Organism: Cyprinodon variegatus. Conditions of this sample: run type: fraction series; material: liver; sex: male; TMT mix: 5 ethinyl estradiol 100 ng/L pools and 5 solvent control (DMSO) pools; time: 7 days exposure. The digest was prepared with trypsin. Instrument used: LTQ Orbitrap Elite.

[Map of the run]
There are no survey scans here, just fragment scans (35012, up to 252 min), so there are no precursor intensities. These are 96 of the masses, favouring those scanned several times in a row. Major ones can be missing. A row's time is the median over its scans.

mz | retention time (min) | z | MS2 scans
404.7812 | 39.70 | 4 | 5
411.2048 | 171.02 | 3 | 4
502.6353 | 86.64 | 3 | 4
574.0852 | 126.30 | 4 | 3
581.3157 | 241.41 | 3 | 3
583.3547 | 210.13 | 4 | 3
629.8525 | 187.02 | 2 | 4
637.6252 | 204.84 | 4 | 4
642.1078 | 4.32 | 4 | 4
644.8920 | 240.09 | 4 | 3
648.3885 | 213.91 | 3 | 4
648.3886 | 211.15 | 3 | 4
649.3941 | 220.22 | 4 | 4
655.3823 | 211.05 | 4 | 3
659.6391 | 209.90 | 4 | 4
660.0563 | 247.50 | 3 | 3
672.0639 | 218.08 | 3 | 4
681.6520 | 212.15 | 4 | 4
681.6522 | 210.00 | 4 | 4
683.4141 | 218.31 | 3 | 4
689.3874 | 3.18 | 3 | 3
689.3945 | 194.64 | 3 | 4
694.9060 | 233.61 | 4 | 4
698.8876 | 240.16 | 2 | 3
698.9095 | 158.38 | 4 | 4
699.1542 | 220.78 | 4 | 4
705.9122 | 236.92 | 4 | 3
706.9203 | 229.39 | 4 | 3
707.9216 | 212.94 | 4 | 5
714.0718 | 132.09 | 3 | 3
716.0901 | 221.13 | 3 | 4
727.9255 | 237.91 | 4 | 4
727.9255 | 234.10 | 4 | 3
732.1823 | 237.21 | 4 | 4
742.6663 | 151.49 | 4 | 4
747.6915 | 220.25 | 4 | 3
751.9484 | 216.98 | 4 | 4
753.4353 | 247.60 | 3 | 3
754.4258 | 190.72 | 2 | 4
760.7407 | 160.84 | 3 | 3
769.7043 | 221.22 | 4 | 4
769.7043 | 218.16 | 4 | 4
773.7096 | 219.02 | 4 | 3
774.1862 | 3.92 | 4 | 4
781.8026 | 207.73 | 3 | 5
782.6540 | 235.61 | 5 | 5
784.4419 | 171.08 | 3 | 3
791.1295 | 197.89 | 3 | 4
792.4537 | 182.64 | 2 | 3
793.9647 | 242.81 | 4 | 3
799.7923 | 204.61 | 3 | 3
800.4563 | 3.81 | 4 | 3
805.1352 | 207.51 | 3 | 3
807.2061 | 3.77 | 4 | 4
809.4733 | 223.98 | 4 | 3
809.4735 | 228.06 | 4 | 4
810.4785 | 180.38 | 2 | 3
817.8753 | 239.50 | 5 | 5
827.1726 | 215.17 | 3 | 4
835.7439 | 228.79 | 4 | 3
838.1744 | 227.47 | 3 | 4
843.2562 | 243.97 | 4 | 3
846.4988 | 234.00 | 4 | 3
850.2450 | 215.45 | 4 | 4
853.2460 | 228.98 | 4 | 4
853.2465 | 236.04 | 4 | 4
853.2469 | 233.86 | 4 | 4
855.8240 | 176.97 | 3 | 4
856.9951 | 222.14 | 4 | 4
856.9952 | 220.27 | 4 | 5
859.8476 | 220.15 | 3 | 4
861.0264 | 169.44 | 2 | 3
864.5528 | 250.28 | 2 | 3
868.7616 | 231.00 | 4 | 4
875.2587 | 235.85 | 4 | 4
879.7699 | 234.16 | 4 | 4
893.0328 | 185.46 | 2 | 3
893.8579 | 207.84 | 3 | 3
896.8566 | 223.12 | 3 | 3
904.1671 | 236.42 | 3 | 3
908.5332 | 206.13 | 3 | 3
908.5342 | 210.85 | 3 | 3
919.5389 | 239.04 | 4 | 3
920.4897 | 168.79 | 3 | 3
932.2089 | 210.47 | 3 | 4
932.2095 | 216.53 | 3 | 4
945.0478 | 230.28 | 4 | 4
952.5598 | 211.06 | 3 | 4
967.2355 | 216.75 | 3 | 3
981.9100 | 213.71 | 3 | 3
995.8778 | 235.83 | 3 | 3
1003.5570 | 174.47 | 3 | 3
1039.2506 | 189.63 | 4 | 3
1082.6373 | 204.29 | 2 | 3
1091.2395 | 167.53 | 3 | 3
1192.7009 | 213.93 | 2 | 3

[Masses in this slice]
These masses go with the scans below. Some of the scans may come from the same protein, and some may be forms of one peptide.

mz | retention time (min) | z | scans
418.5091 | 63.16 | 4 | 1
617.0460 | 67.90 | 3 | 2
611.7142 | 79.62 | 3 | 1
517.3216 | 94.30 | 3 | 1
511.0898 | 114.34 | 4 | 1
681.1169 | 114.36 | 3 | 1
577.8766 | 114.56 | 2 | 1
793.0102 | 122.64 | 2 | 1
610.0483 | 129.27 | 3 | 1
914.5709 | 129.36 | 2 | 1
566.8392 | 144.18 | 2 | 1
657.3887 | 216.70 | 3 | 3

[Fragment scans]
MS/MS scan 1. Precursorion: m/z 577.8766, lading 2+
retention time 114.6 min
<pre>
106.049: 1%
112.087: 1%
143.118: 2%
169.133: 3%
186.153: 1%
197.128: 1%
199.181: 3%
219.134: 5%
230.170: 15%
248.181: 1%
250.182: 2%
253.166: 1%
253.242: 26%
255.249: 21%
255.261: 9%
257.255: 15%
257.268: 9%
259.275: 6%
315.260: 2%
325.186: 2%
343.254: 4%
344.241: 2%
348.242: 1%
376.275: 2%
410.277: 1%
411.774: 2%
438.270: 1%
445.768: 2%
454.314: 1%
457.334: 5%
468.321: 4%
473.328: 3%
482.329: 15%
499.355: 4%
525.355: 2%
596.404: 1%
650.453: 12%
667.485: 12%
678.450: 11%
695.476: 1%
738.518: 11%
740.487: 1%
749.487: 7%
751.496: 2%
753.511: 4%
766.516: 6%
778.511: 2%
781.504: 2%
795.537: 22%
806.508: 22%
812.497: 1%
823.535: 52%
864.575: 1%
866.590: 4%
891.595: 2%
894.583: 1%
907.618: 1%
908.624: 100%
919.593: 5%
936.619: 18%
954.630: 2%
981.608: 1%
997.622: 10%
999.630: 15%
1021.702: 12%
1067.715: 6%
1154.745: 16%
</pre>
Assigned peaks:
| m/z | ion |
|---|---|
| 219.134 | y2 |
| 812.497 | y7 |
| 343.254 | b1 |
| 499.355 | b2 |
| 596.404 | b3 |
| 695.476 | b4 |
| 348.242 | b4++ |
| 823.535 | b5 |
| 936.619 | b6 |
| 482.329 | b2-NH3 |
| 678.450 | b4-NH3 |
| 806.508 | b5-NH3 |
| 919.593 | b6-NH3 |
| 315.260 | a1 |
| 667.485 | a4 |
| 795.537 | a5 |
| 908.624 | a6 |
| 1154.745 | p |
| 325.186 | int. PVQ |
| 438.270 | int. PVQL |
| 112.087 | imm. R-NH3 |
| 230.170 | whole tag |
Potential peptides:
1) (tmt)-IRPVQLSL (confidence 0.99)

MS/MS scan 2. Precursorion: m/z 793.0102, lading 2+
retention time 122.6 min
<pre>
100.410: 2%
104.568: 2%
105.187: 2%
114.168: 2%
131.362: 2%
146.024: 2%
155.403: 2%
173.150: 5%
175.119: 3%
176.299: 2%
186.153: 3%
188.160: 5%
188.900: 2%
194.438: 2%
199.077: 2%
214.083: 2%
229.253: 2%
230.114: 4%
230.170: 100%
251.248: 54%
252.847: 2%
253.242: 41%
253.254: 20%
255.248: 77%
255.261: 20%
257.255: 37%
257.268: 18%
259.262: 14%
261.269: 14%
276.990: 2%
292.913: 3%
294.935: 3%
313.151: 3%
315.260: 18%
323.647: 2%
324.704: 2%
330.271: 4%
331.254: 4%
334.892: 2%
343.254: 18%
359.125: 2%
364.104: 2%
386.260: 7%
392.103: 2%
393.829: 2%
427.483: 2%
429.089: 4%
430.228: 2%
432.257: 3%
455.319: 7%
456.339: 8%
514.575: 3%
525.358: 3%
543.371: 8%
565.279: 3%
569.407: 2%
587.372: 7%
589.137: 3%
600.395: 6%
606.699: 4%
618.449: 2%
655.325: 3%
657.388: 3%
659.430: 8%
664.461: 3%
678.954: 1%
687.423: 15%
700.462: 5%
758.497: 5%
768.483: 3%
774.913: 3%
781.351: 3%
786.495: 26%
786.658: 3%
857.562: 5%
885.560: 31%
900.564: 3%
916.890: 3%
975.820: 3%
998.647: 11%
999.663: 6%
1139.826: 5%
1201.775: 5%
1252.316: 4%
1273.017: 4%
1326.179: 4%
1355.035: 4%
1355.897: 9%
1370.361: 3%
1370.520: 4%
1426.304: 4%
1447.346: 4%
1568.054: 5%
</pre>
Assigned peaks:
| m/z | ion |
|---|---|
| 230.114 | y2 |
| 587.372 | y3 |
| 700.462 | y4 |
| 343.254 | b1 |
| 456.339 | b2 |
| 543.371 | b3 |
| 600.395 | b4 |
| 687.423 | b5 |
| 786.495 | b6 |
| 885.560 | b7 |
| 998.647 | b8 |
| 1355.897 | b9 |
| 525.358 | b3-H2O |
| 768.483 | b6-H2O |
| 315.260 | a1 |
| 659.430 | a5 |
| 758.497 | a6 |
| 857.562 | a7 |
| 230.170 | whole tag |
Potential peptides:
1) (tmt)-ILSGSVVIK(tmt)PN (confidence 0.99)

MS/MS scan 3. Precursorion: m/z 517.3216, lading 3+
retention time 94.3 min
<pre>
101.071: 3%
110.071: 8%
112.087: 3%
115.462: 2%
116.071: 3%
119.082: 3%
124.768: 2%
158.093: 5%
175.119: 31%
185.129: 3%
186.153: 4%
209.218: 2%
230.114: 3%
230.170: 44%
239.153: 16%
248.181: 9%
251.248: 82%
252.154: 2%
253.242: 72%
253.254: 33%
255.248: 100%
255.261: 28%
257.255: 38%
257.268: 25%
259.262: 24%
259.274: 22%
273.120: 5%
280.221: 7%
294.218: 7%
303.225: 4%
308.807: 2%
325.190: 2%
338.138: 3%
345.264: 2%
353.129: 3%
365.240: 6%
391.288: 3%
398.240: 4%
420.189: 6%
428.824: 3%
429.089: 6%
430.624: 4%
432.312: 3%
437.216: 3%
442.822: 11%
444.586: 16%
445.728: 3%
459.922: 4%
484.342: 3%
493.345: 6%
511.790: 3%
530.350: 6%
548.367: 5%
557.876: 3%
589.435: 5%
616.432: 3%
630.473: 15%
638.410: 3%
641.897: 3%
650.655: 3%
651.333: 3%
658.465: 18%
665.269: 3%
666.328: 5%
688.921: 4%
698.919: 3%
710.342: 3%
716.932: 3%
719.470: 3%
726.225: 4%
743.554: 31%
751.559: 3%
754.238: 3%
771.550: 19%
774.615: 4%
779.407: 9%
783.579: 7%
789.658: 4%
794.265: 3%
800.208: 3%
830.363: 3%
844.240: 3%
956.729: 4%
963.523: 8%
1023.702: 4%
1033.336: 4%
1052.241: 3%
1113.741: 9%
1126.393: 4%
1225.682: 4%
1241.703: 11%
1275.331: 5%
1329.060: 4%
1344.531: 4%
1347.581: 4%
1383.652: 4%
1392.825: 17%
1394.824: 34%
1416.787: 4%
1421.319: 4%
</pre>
Assigned peaks:
| m/z | ion |
|---|---|
| 175.119 | y1 |
| 437.216 | y3 |
| 666.328 | y5 |
| 779.407 | y6 |
| 963.523 | y8 |
| 294.218 | b1++ |
| 658.465 | b2 |
| 771.550 | b3 |
| 442.822 | b4++ |
| 493.345 | b5++ |
| 1113.741 | b6 |
| 158.093 | y1-NH3 |
| 273.120 | y2-NH3 |
| 420.189 | y3-NH3 |
| 484.342 | b5-H2O++ |
| 548.367 | b6-H2O++ |
| 630.473 | a2 |
| 743.554 | a3 |
| 101.071 | imm. Q |
| 112.087 | imm. R-NH3 |
| 230.170 | whole tag |
Potential peptides:
1) (tmt)-K(tmt)AILTQFDR (confidence 0.99)

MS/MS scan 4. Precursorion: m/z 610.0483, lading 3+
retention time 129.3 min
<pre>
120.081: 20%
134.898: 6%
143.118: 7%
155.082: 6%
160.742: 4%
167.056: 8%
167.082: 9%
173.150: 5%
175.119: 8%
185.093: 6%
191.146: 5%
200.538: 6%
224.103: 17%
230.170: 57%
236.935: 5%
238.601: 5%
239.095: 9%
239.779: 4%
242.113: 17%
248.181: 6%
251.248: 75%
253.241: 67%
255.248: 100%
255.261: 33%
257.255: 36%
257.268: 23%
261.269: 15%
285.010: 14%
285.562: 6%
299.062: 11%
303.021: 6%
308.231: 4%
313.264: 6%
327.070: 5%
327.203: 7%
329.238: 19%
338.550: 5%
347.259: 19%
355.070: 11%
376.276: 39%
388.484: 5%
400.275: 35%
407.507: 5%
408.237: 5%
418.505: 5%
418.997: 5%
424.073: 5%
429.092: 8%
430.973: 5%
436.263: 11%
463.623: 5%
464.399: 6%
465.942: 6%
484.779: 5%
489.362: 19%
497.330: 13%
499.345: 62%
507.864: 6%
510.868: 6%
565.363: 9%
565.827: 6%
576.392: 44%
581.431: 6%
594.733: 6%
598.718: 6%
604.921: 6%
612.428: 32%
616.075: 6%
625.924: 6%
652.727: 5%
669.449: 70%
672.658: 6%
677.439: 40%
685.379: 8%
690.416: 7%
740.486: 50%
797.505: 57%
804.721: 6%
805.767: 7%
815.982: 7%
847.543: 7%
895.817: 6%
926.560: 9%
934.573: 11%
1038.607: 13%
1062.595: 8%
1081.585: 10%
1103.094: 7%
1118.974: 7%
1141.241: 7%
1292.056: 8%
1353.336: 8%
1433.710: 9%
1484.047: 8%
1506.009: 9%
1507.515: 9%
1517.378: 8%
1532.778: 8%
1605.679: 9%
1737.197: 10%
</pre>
Assigned peaks:
| m/z | ion |
|---|---|
| 376.276 | y1 |
| 489.362 | y2 |
| 576.392 | y3 |
| 677.439 | y4 |
| 847.543 | y6 |
| 934.573 | y7 |
| 329.238 | b1 |
| 400.275 | b2 |
| 499.345 | b3 |
| 612.428 | b4 |
| 669.449 | b5 |
| 740.486 | b6 |
| 797.505 | b7 |
| 1038.607 | b10 |
| 224.103 | int. GPS-H2O |
| 242.113 | int. GPS |
| 230.170 | whole tag |
Potential peptides:
1) (tmt)-VAVIGAGPSGLTSIK(tmt) (confidence 0.99)

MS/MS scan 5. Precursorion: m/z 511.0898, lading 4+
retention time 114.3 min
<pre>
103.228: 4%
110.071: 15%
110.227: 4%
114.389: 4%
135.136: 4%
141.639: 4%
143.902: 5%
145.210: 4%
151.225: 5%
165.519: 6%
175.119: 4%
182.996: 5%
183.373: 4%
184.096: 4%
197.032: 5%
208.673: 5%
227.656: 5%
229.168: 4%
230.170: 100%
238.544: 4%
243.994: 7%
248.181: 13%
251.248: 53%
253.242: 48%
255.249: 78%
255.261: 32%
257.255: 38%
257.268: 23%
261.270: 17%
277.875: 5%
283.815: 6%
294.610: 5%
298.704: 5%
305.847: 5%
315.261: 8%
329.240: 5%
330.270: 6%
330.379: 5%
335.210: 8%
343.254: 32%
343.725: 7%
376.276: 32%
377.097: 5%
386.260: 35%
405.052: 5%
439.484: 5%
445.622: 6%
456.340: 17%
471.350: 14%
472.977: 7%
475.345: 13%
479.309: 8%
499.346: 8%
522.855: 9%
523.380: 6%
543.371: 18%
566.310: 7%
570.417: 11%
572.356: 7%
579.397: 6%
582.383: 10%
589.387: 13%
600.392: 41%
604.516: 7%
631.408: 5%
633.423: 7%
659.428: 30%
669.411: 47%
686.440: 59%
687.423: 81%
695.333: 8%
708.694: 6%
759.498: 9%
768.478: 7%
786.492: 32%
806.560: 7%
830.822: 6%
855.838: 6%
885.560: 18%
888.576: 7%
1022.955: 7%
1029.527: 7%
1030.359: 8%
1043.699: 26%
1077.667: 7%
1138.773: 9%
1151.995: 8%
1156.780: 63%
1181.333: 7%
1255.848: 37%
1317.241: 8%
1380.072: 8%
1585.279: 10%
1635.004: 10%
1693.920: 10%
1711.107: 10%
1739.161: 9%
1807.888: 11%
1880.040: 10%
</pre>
Against scan 2, the neutral mass is about 456.32 Da heavier. Shared peaks include scan 2's b1, b2, b3, b4, b5, b6 and b7. Moved by the same mass: scan 2's y2 to 686.440 (y4 here), y3 to 1043.699 (y5 here), y4 to 1156.780 (y6 here).
Assigned peaks:
| m/z | ion |
|---|---|
| 376.276 | y1 |
| 475.345 | y2 |
| 589.387 | y3 |
| 686.440 | y4 |
| 343.725 | y4++ |
| 1043.699 | y5 |
| 1156.780 | y6 |
| 1255.848 | y7 |
| 343.254 | b1 |
| 456.340 | b2 |
| 543.371 | b3 |
| 600.392 | b4 |
| 687.423 | b5 |
| 786.492 | b6 |
| 885.560 | b7 |
| 572.356 | y3-NH3 |
| 335.210 | y4-NH3++ |
| 582.383 | b4-H2O |
| 669.411 | b5-H2O |
| 768.478 | b6-H2O |
| 315.261 | a1 |
| 659.428 | a5 |
| 471.350 | int. IK(tmt) |
| 570.417 | int. VIK(tmt) |
| 230.170 | whole tag |
Potential peptides:
1) (tmt)-ILSGSVVIK(tmt)PNVK(tmt) (confidence 0.98)

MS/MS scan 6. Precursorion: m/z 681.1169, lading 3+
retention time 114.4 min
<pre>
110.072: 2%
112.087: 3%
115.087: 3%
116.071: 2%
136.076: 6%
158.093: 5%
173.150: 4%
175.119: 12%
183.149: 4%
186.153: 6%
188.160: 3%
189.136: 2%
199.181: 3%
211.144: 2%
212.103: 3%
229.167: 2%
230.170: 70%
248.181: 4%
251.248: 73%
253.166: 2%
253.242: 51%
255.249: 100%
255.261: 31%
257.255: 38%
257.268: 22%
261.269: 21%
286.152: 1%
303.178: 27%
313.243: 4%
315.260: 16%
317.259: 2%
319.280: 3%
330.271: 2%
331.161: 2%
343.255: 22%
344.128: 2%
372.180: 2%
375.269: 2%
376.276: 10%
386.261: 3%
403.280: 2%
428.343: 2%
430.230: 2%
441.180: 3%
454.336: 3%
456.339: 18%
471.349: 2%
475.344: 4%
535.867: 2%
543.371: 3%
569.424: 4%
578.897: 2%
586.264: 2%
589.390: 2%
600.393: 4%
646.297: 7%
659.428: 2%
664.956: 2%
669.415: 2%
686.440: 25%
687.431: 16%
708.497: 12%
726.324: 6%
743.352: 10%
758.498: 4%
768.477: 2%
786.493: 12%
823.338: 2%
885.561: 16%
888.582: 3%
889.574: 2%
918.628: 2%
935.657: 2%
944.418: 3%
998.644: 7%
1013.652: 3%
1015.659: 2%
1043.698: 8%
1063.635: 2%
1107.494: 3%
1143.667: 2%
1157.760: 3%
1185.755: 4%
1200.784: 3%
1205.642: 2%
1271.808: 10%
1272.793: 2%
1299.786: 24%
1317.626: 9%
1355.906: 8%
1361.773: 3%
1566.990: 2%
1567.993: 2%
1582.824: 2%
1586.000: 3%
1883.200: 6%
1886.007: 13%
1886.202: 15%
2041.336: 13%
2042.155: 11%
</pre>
The same neutral mass as scan 5, in a different charge state and at about the same time. The peaks in common include that scan's b5, b6, b7, y1, y2, y3, y4 and y5.
Assigned peaks:
| m/z | ion |
|---|---|
| 376.276 | y1 |
| 475.344 | y2 |
| 589.390 | y3 |
| 686.440 | y4 |
| 1043.698 | y5 |
| 578.897 | y6++ |
| 1586.000 | y11 |
| 343.255 | b1 |
| 456.339 | b2 |
| 543.371 | b3 |
| 600.393 | b4 |
| 687.431 | b5 |
| 786.493 | b6 |
| 885.561 | b7 |
| 998.644 | b8 |
| 1355.906 | b9 |
| 1566.990 | b11 |
| 1567.993 | y11-H2O |
| 669.415 | b5-H2O |
| 768.477 | b6-H2O |
| 315.260 | a1 |
| 428.343 | a2 |
| 659.428 | a5 |
| 758.498 | a6 |
| 2041.336 | p |
| 331.161 | int. SGSV |
| 230.170 | whole tag |
Potential peptides:
1) (tmt)-ILSGSVVIK(tmt)PNVK(tmt) (confidence 0.99)

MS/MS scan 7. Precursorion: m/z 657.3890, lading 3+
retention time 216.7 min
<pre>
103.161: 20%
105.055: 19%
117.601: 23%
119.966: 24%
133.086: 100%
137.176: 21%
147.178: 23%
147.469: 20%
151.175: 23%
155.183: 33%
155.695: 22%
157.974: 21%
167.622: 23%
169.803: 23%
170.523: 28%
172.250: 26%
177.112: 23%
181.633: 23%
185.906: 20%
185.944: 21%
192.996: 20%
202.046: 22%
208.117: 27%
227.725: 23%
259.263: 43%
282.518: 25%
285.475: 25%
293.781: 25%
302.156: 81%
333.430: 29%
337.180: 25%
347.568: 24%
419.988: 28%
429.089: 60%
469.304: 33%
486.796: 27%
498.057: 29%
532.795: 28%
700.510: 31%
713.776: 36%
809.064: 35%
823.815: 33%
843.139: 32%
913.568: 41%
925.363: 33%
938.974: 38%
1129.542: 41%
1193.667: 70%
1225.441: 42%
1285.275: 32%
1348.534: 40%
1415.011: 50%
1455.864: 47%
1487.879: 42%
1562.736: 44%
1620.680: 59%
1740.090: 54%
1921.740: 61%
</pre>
Assigned peaks: -
Potential peptides: unknown

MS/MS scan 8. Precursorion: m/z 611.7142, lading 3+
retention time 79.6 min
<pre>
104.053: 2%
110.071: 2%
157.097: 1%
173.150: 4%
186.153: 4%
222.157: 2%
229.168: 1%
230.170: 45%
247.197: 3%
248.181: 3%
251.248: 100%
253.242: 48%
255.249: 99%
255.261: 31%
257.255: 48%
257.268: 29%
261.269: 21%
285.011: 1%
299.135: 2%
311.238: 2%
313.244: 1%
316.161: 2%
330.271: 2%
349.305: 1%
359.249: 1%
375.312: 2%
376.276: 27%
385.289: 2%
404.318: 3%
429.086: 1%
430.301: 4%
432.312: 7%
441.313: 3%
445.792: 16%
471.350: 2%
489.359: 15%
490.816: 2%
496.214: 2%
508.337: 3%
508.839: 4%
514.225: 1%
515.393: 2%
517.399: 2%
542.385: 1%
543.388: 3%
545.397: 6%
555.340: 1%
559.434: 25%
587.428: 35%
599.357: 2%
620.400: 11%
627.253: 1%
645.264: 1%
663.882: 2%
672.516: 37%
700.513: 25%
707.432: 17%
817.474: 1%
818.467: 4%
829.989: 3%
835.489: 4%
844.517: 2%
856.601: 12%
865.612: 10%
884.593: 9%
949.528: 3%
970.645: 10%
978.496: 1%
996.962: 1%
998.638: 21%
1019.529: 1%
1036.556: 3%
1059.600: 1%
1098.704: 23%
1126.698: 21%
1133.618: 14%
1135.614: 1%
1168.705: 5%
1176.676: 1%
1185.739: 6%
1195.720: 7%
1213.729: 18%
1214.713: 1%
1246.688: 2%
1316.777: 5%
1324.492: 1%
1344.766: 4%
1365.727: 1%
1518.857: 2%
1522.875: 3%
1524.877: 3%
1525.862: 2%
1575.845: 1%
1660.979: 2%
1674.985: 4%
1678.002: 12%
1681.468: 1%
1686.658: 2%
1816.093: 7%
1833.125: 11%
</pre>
Assigned peaks:
| m/z | ion |
|---|---|
| 376.276 | y1 |
| 489.359 | y2 |
| 620.400 | y3 |
| 707.432 | y4 |
| 835.489 | y5 |
| 949.528 | y6 |
| 1036.556 | y7 |
| 1133.618 | y8 |
| 587.428 | b1 |
| 700.513 | b2 |
| 884.593 | b4 |
| 998.638 | b5 |
| 1126.698 | b6 |
| 1213.729 | b7 |
| 1344.766 | b8 |
| 359.249 | y1-NH3 |
| 471.350 | y2-H2O |
| 817.474 | y5-H2O |
| 818.467 | y5-NH3 |
| 1019.529 | y7-NH3 |
| 490.816 | b5-H2O++ |
| 555.340 | b6-NH3++ |
| 1195.720 | b7-H2O |
| 663.882 | b8-H2O++ |
| 559.434 | a1 |
| 672.516 | a2 |
| 856.601 | a4 |
| 970.645 | a5 |
| 1098.704 | a6 |
| 1185.739 | a7 |
| 1316.777 | a8 |
| 1833.125 | p |
| 299.135 | int. PSN |
| 514.225 | int. PSNQS |
| 645.264 | int. PSNQSM |
| 104.053 | imm. M |
| 230.170 | whole tag |
Potential peptides:
1) (tmt)-K(tmt)LPSNQSMIK(tmt) (confidence 0.99)

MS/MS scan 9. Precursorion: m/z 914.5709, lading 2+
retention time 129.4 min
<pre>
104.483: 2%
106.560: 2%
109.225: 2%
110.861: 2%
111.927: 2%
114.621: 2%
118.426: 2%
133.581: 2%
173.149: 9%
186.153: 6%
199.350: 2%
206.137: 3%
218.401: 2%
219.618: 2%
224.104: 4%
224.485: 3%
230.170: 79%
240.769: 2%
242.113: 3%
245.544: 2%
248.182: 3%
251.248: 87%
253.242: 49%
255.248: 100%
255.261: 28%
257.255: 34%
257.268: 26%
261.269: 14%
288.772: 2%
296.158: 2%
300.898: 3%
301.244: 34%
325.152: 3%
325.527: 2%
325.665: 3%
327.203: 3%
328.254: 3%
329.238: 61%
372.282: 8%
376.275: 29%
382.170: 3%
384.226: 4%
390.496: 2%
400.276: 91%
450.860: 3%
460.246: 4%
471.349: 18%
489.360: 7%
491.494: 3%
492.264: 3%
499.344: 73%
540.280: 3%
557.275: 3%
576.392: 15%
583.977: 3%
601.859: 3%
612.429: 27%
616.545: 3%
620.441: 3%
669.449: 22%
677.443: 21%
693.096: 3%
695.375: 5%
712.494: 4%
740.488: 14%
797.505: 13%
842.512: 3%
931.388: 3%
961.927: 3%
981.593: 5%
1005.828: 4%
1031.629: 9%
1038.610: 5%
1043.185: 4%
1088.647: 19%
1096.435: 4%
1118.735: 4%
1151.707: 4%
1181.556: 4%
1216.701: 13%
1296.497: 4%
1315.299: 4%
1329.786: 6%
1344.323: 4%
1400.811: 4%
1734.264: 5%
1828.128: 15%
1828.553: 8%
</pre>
Same neutral mass as scan 4, in a different charge state and at about the same time. Shared peaks include scan 4's b5, b6, b7, b10, y1, y2, y3 and y4.
Assigned peaks:
| m/z | ion |
|---|---|
| 376.275 | y1 |
| 489.360 | y2 |
| 576.392 | y3 |
| 677.443 | y4 |
| 1031.629 | y8 |
| 1088.647 | y9 |
| 1216.701 | y11 |
| 1329.786 | y12 |
| 329.238 | b1 |
| 400.276 | b2 |
| 499.344 | b3 |
| 612.429 | b4 |
| 669.449 | b5 |
| 740.488 | b6 |
| 797.505 | b7 |
| 981.593 | b9 |
| 1038.610 | b10 |
| 1151.707 | b11 |
| 301.244 | a1 |
| 372.282 | a2 |
| 471.349 | a3 |
| 712.494 | a6 |
| 1828.128 | p |
| 224.104 | int. GPS-H2O |
| 242.113 | int. GPS |
| 230.170 | whole tag |
Potential peptides:
1) (tmt)-VAVIGAGPSGLTSIK(tmt) (confidence 0.99)

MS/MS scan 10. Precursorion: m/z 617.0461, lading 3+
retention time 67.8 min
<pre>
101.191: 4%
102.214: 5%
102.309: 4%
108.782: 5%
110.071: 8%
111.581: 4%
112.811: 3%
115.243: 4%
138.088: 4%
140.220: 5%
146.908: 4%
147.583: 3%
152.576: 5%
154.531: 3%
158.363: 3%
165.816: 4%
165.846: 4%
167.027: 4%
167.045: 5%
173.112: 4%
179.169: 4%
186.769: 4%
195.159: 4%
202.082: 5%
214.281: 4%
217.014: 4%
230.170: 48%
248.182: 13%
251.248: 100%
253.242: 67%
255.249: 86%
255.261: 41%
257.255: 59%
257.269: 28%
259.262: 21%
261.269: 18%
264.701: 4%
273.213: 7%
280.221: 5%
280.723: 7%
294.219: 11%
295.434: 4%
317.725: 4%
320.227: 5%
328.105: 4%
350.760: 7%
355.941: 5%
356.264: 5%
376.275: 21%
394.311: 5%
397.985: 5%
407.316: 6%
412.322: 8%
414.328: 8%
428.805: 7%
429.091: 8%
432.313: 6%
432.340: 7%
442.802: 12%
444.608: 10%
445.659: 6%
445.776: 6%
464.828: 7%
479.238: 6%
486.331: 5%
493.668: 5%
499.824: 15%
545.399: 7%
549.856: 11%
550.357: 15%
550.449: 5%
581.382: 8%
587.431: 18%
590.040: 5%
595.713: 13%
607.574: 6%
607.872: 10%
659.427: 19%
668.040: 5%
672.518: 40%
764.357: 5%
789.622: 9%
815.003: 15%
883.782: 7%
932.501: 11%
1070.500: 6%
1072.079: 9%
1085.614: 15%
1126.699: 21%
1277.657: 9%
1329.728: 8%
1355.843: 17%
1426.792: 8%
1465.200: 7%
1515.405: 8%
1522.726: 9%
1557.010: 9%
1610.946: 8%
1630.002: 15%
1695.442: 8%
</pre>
Against scan 8, this peptide measures about 16.00 Da heavier. Recurring here: that scan's b1, b6 and y1.
Assigned peaks:
| m/z | ion |
|---|---|
| 376.275 | y1 |
| 587.431 | b1 |
| 294.219 | b1++ |
| 350.760 | b2++ |
| 442.802 | b4++ |
| 499.824 | b5++ |
| 1126.699 | b6 |
| 659.427 | y4-CH4SO |
| 1085.614 | y8-CH4SO |
| 672.518 | a2 |
| 595.713 | p-CH4SO+++ |
| 230.170 | whole tag |
Potential peptides:
1) (tmt)-K(tmt)LPSNQSM(ox)IK(tmt) (confidence 0.90)

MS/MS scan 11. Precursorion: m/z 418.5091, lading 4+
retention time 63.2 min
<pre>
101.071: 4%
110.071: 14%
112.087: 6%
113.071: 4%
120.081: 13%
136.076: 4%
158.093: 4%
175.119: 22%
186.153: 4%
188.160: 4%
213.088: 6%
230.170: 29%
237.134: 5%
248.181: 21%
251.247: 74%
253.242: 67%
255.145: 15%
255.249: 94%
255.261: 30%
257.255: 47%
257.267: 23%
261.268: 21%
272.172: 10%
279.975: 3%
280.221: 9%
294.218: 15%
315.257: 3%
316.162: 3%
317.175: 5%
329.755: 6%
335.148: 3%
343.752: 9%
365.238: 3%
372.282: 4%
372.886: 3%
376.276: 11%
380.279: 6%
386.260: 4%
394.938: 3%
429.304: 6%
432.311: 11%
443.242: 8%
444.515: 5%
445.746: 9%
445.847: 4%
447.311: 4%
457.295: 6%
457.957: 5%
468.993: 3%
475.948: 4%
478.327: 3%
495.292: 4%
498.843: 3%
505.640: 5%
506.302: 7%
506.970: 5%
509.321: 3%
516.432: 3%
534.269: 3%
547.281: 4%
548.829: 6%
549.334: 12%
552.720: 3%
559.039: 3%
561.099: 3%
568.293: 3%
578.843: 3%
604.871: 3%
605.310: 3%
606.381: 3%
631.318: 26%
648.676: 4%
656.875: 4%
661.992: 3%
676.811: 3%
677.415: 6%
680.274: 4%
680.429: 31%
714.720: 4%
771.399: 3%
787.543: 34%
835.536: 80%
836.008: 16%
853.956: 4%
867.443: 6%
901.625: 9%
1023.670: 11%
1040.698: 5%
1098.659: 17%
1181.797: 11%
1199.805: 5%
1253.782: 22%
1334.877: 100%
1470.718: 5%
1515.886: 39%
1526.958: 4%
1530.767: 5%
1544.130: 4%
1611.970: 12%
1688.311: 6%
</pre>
Assigned peaks:
| m/z | ion |
|---|---|
| 175.119 | y1 |
| 272.172 | y2 |
| 534.269 | y4 |
| 631.318 | y5 |
| 316.162 | y5++ |
| 294.218 | b1++ |
| 343.752 | b2++ |
| 787.543 | b3 |
| 1040.698 | b5 |
| 158.093 | y1-NH3 |
| 255.145 | y2-NH3 |
| 867.443 | y7-NH3 |
| 1023.670 | b5-NH3 |
| 836.008 | p++ |
| 112.087 | imm. R-NH3 |
| 120.081 | imm. F |
| 230.170 | whole tag |
Potential peptides:
1) (tmt)-K(tmt)VTPRPDFPR (confidence 0.90)

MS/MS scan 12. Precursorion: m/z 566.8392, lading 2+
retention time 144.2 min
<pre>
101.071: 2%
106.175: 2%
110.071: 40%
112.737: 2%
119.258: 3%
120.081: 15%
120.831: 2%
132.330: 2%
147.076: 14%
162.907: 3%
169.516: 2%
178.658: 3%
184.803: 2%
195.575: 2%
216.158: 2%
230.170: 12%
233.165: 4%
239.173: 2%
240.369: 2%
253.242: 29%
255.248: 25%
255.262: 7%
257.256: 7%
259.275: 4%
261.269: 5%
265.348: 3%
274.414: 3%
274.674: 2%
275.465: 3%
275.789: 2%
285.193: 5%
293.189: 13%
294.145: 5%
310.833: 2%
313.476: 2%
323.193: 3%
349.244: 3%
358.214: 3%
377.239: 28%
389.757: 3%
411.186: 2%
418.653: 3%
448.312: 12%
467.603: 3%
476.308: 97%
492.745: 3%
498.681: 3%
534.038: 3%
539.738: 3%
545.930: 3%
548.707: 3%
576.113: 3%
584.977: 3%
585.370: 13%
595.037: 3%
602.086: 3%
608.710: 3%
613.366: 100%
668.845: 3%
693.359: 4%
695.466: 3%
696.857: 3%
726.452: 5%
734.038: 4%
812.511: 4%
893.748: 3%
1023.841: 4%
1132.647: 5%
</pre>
Assigned peaks:
| m/z | ion |
|---|---|
| 147.076 | y1 |
| 294.145 | y2 |
| 377.239 | b1 |
| 476.308 | b2 |
| 613.366 | b3 |
| 726.452 | b4 |
| 349.244 | a1 |
| 448.312 | a2 |
| 585.370 | a3 |
| 101.071 | imm. Q |
| 110.071 | imm. H |
| 120.081 | imm. F |
| 230.170 | whole tag |
Potential peptides:
1) (tmt)-FVHILFQ (confidence 0.95)

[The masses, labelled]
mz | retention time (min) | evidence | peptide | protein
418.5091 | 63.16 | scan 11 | (tmt)-K(tmt)VTPRPDFPR | Flavin-containing monooxygenase (A0A3Q2DQ20)
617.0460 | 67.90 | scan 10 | (tmt)-K(tmt)LPSNQSM(ox)IK(tmt) | Flavin-containing monooxygenase (A0A3Q2DQ20)
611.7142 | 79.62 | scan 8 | (tmt)-K(tmt)LPSNQSMIK(tmt) | Flavin-containing monooxygenase (A0A3Q2DQ20)
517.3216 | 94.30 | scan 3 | (tmt)-K(tmt)AILTQFDR | Flavin-containing monooxygenase (A0A3Q2DQ20)
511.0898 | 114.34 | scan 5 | (tmt)-ILSGSVVIK(tmt)PNVK(tmt) | Flavin-containing monooxygenase (A0A3Q2DQ20)
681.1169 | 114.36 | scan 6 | (tmt)-ILSGSVVIK(tmt)PNVK(tmt) | Flavin-containing monooxygenase (A0A3Q2DQ20)
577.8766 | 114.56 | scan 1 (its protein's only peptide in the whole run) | (tmt)-IRPVQLSL | Microfibril associated protein 4 (A0A3Q2CRY0) (rests on one peptide)
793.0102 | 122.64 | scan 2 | (tmt)-ILSGSVVIK(tmt)PN | Flavin-containing monooxygenase (A0A3Q2DQ20)
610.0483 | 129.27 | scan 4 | (tmt)-VAVIGAGPSGLTSIK(tmt) | Flavin-containing monooxygenase (A0A3Q2DQ20)
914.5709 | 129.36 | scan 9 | (tmt)-VAVIGAGPSGLTSIK(tmt) | Flavin-containing monooxygenase (A0A3Q2DQ20)
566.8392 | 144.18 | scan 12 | (tmt)-FVHILFQ | Flavin-containing monooxygenase (A0A3Q2DQ20)
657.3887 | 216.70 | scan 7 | no label | -

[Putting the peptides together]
- Scans 2, 3, 4, 5, 6, 8, 9, 10, 11 and 12: 7 peptides of Flavin-containing monooxygenase (A0A3Q2DQ20). These scans cover residues 5-19, 75-84, 203-209, 256-268, 362-371 and 450-458 of its 508 residues.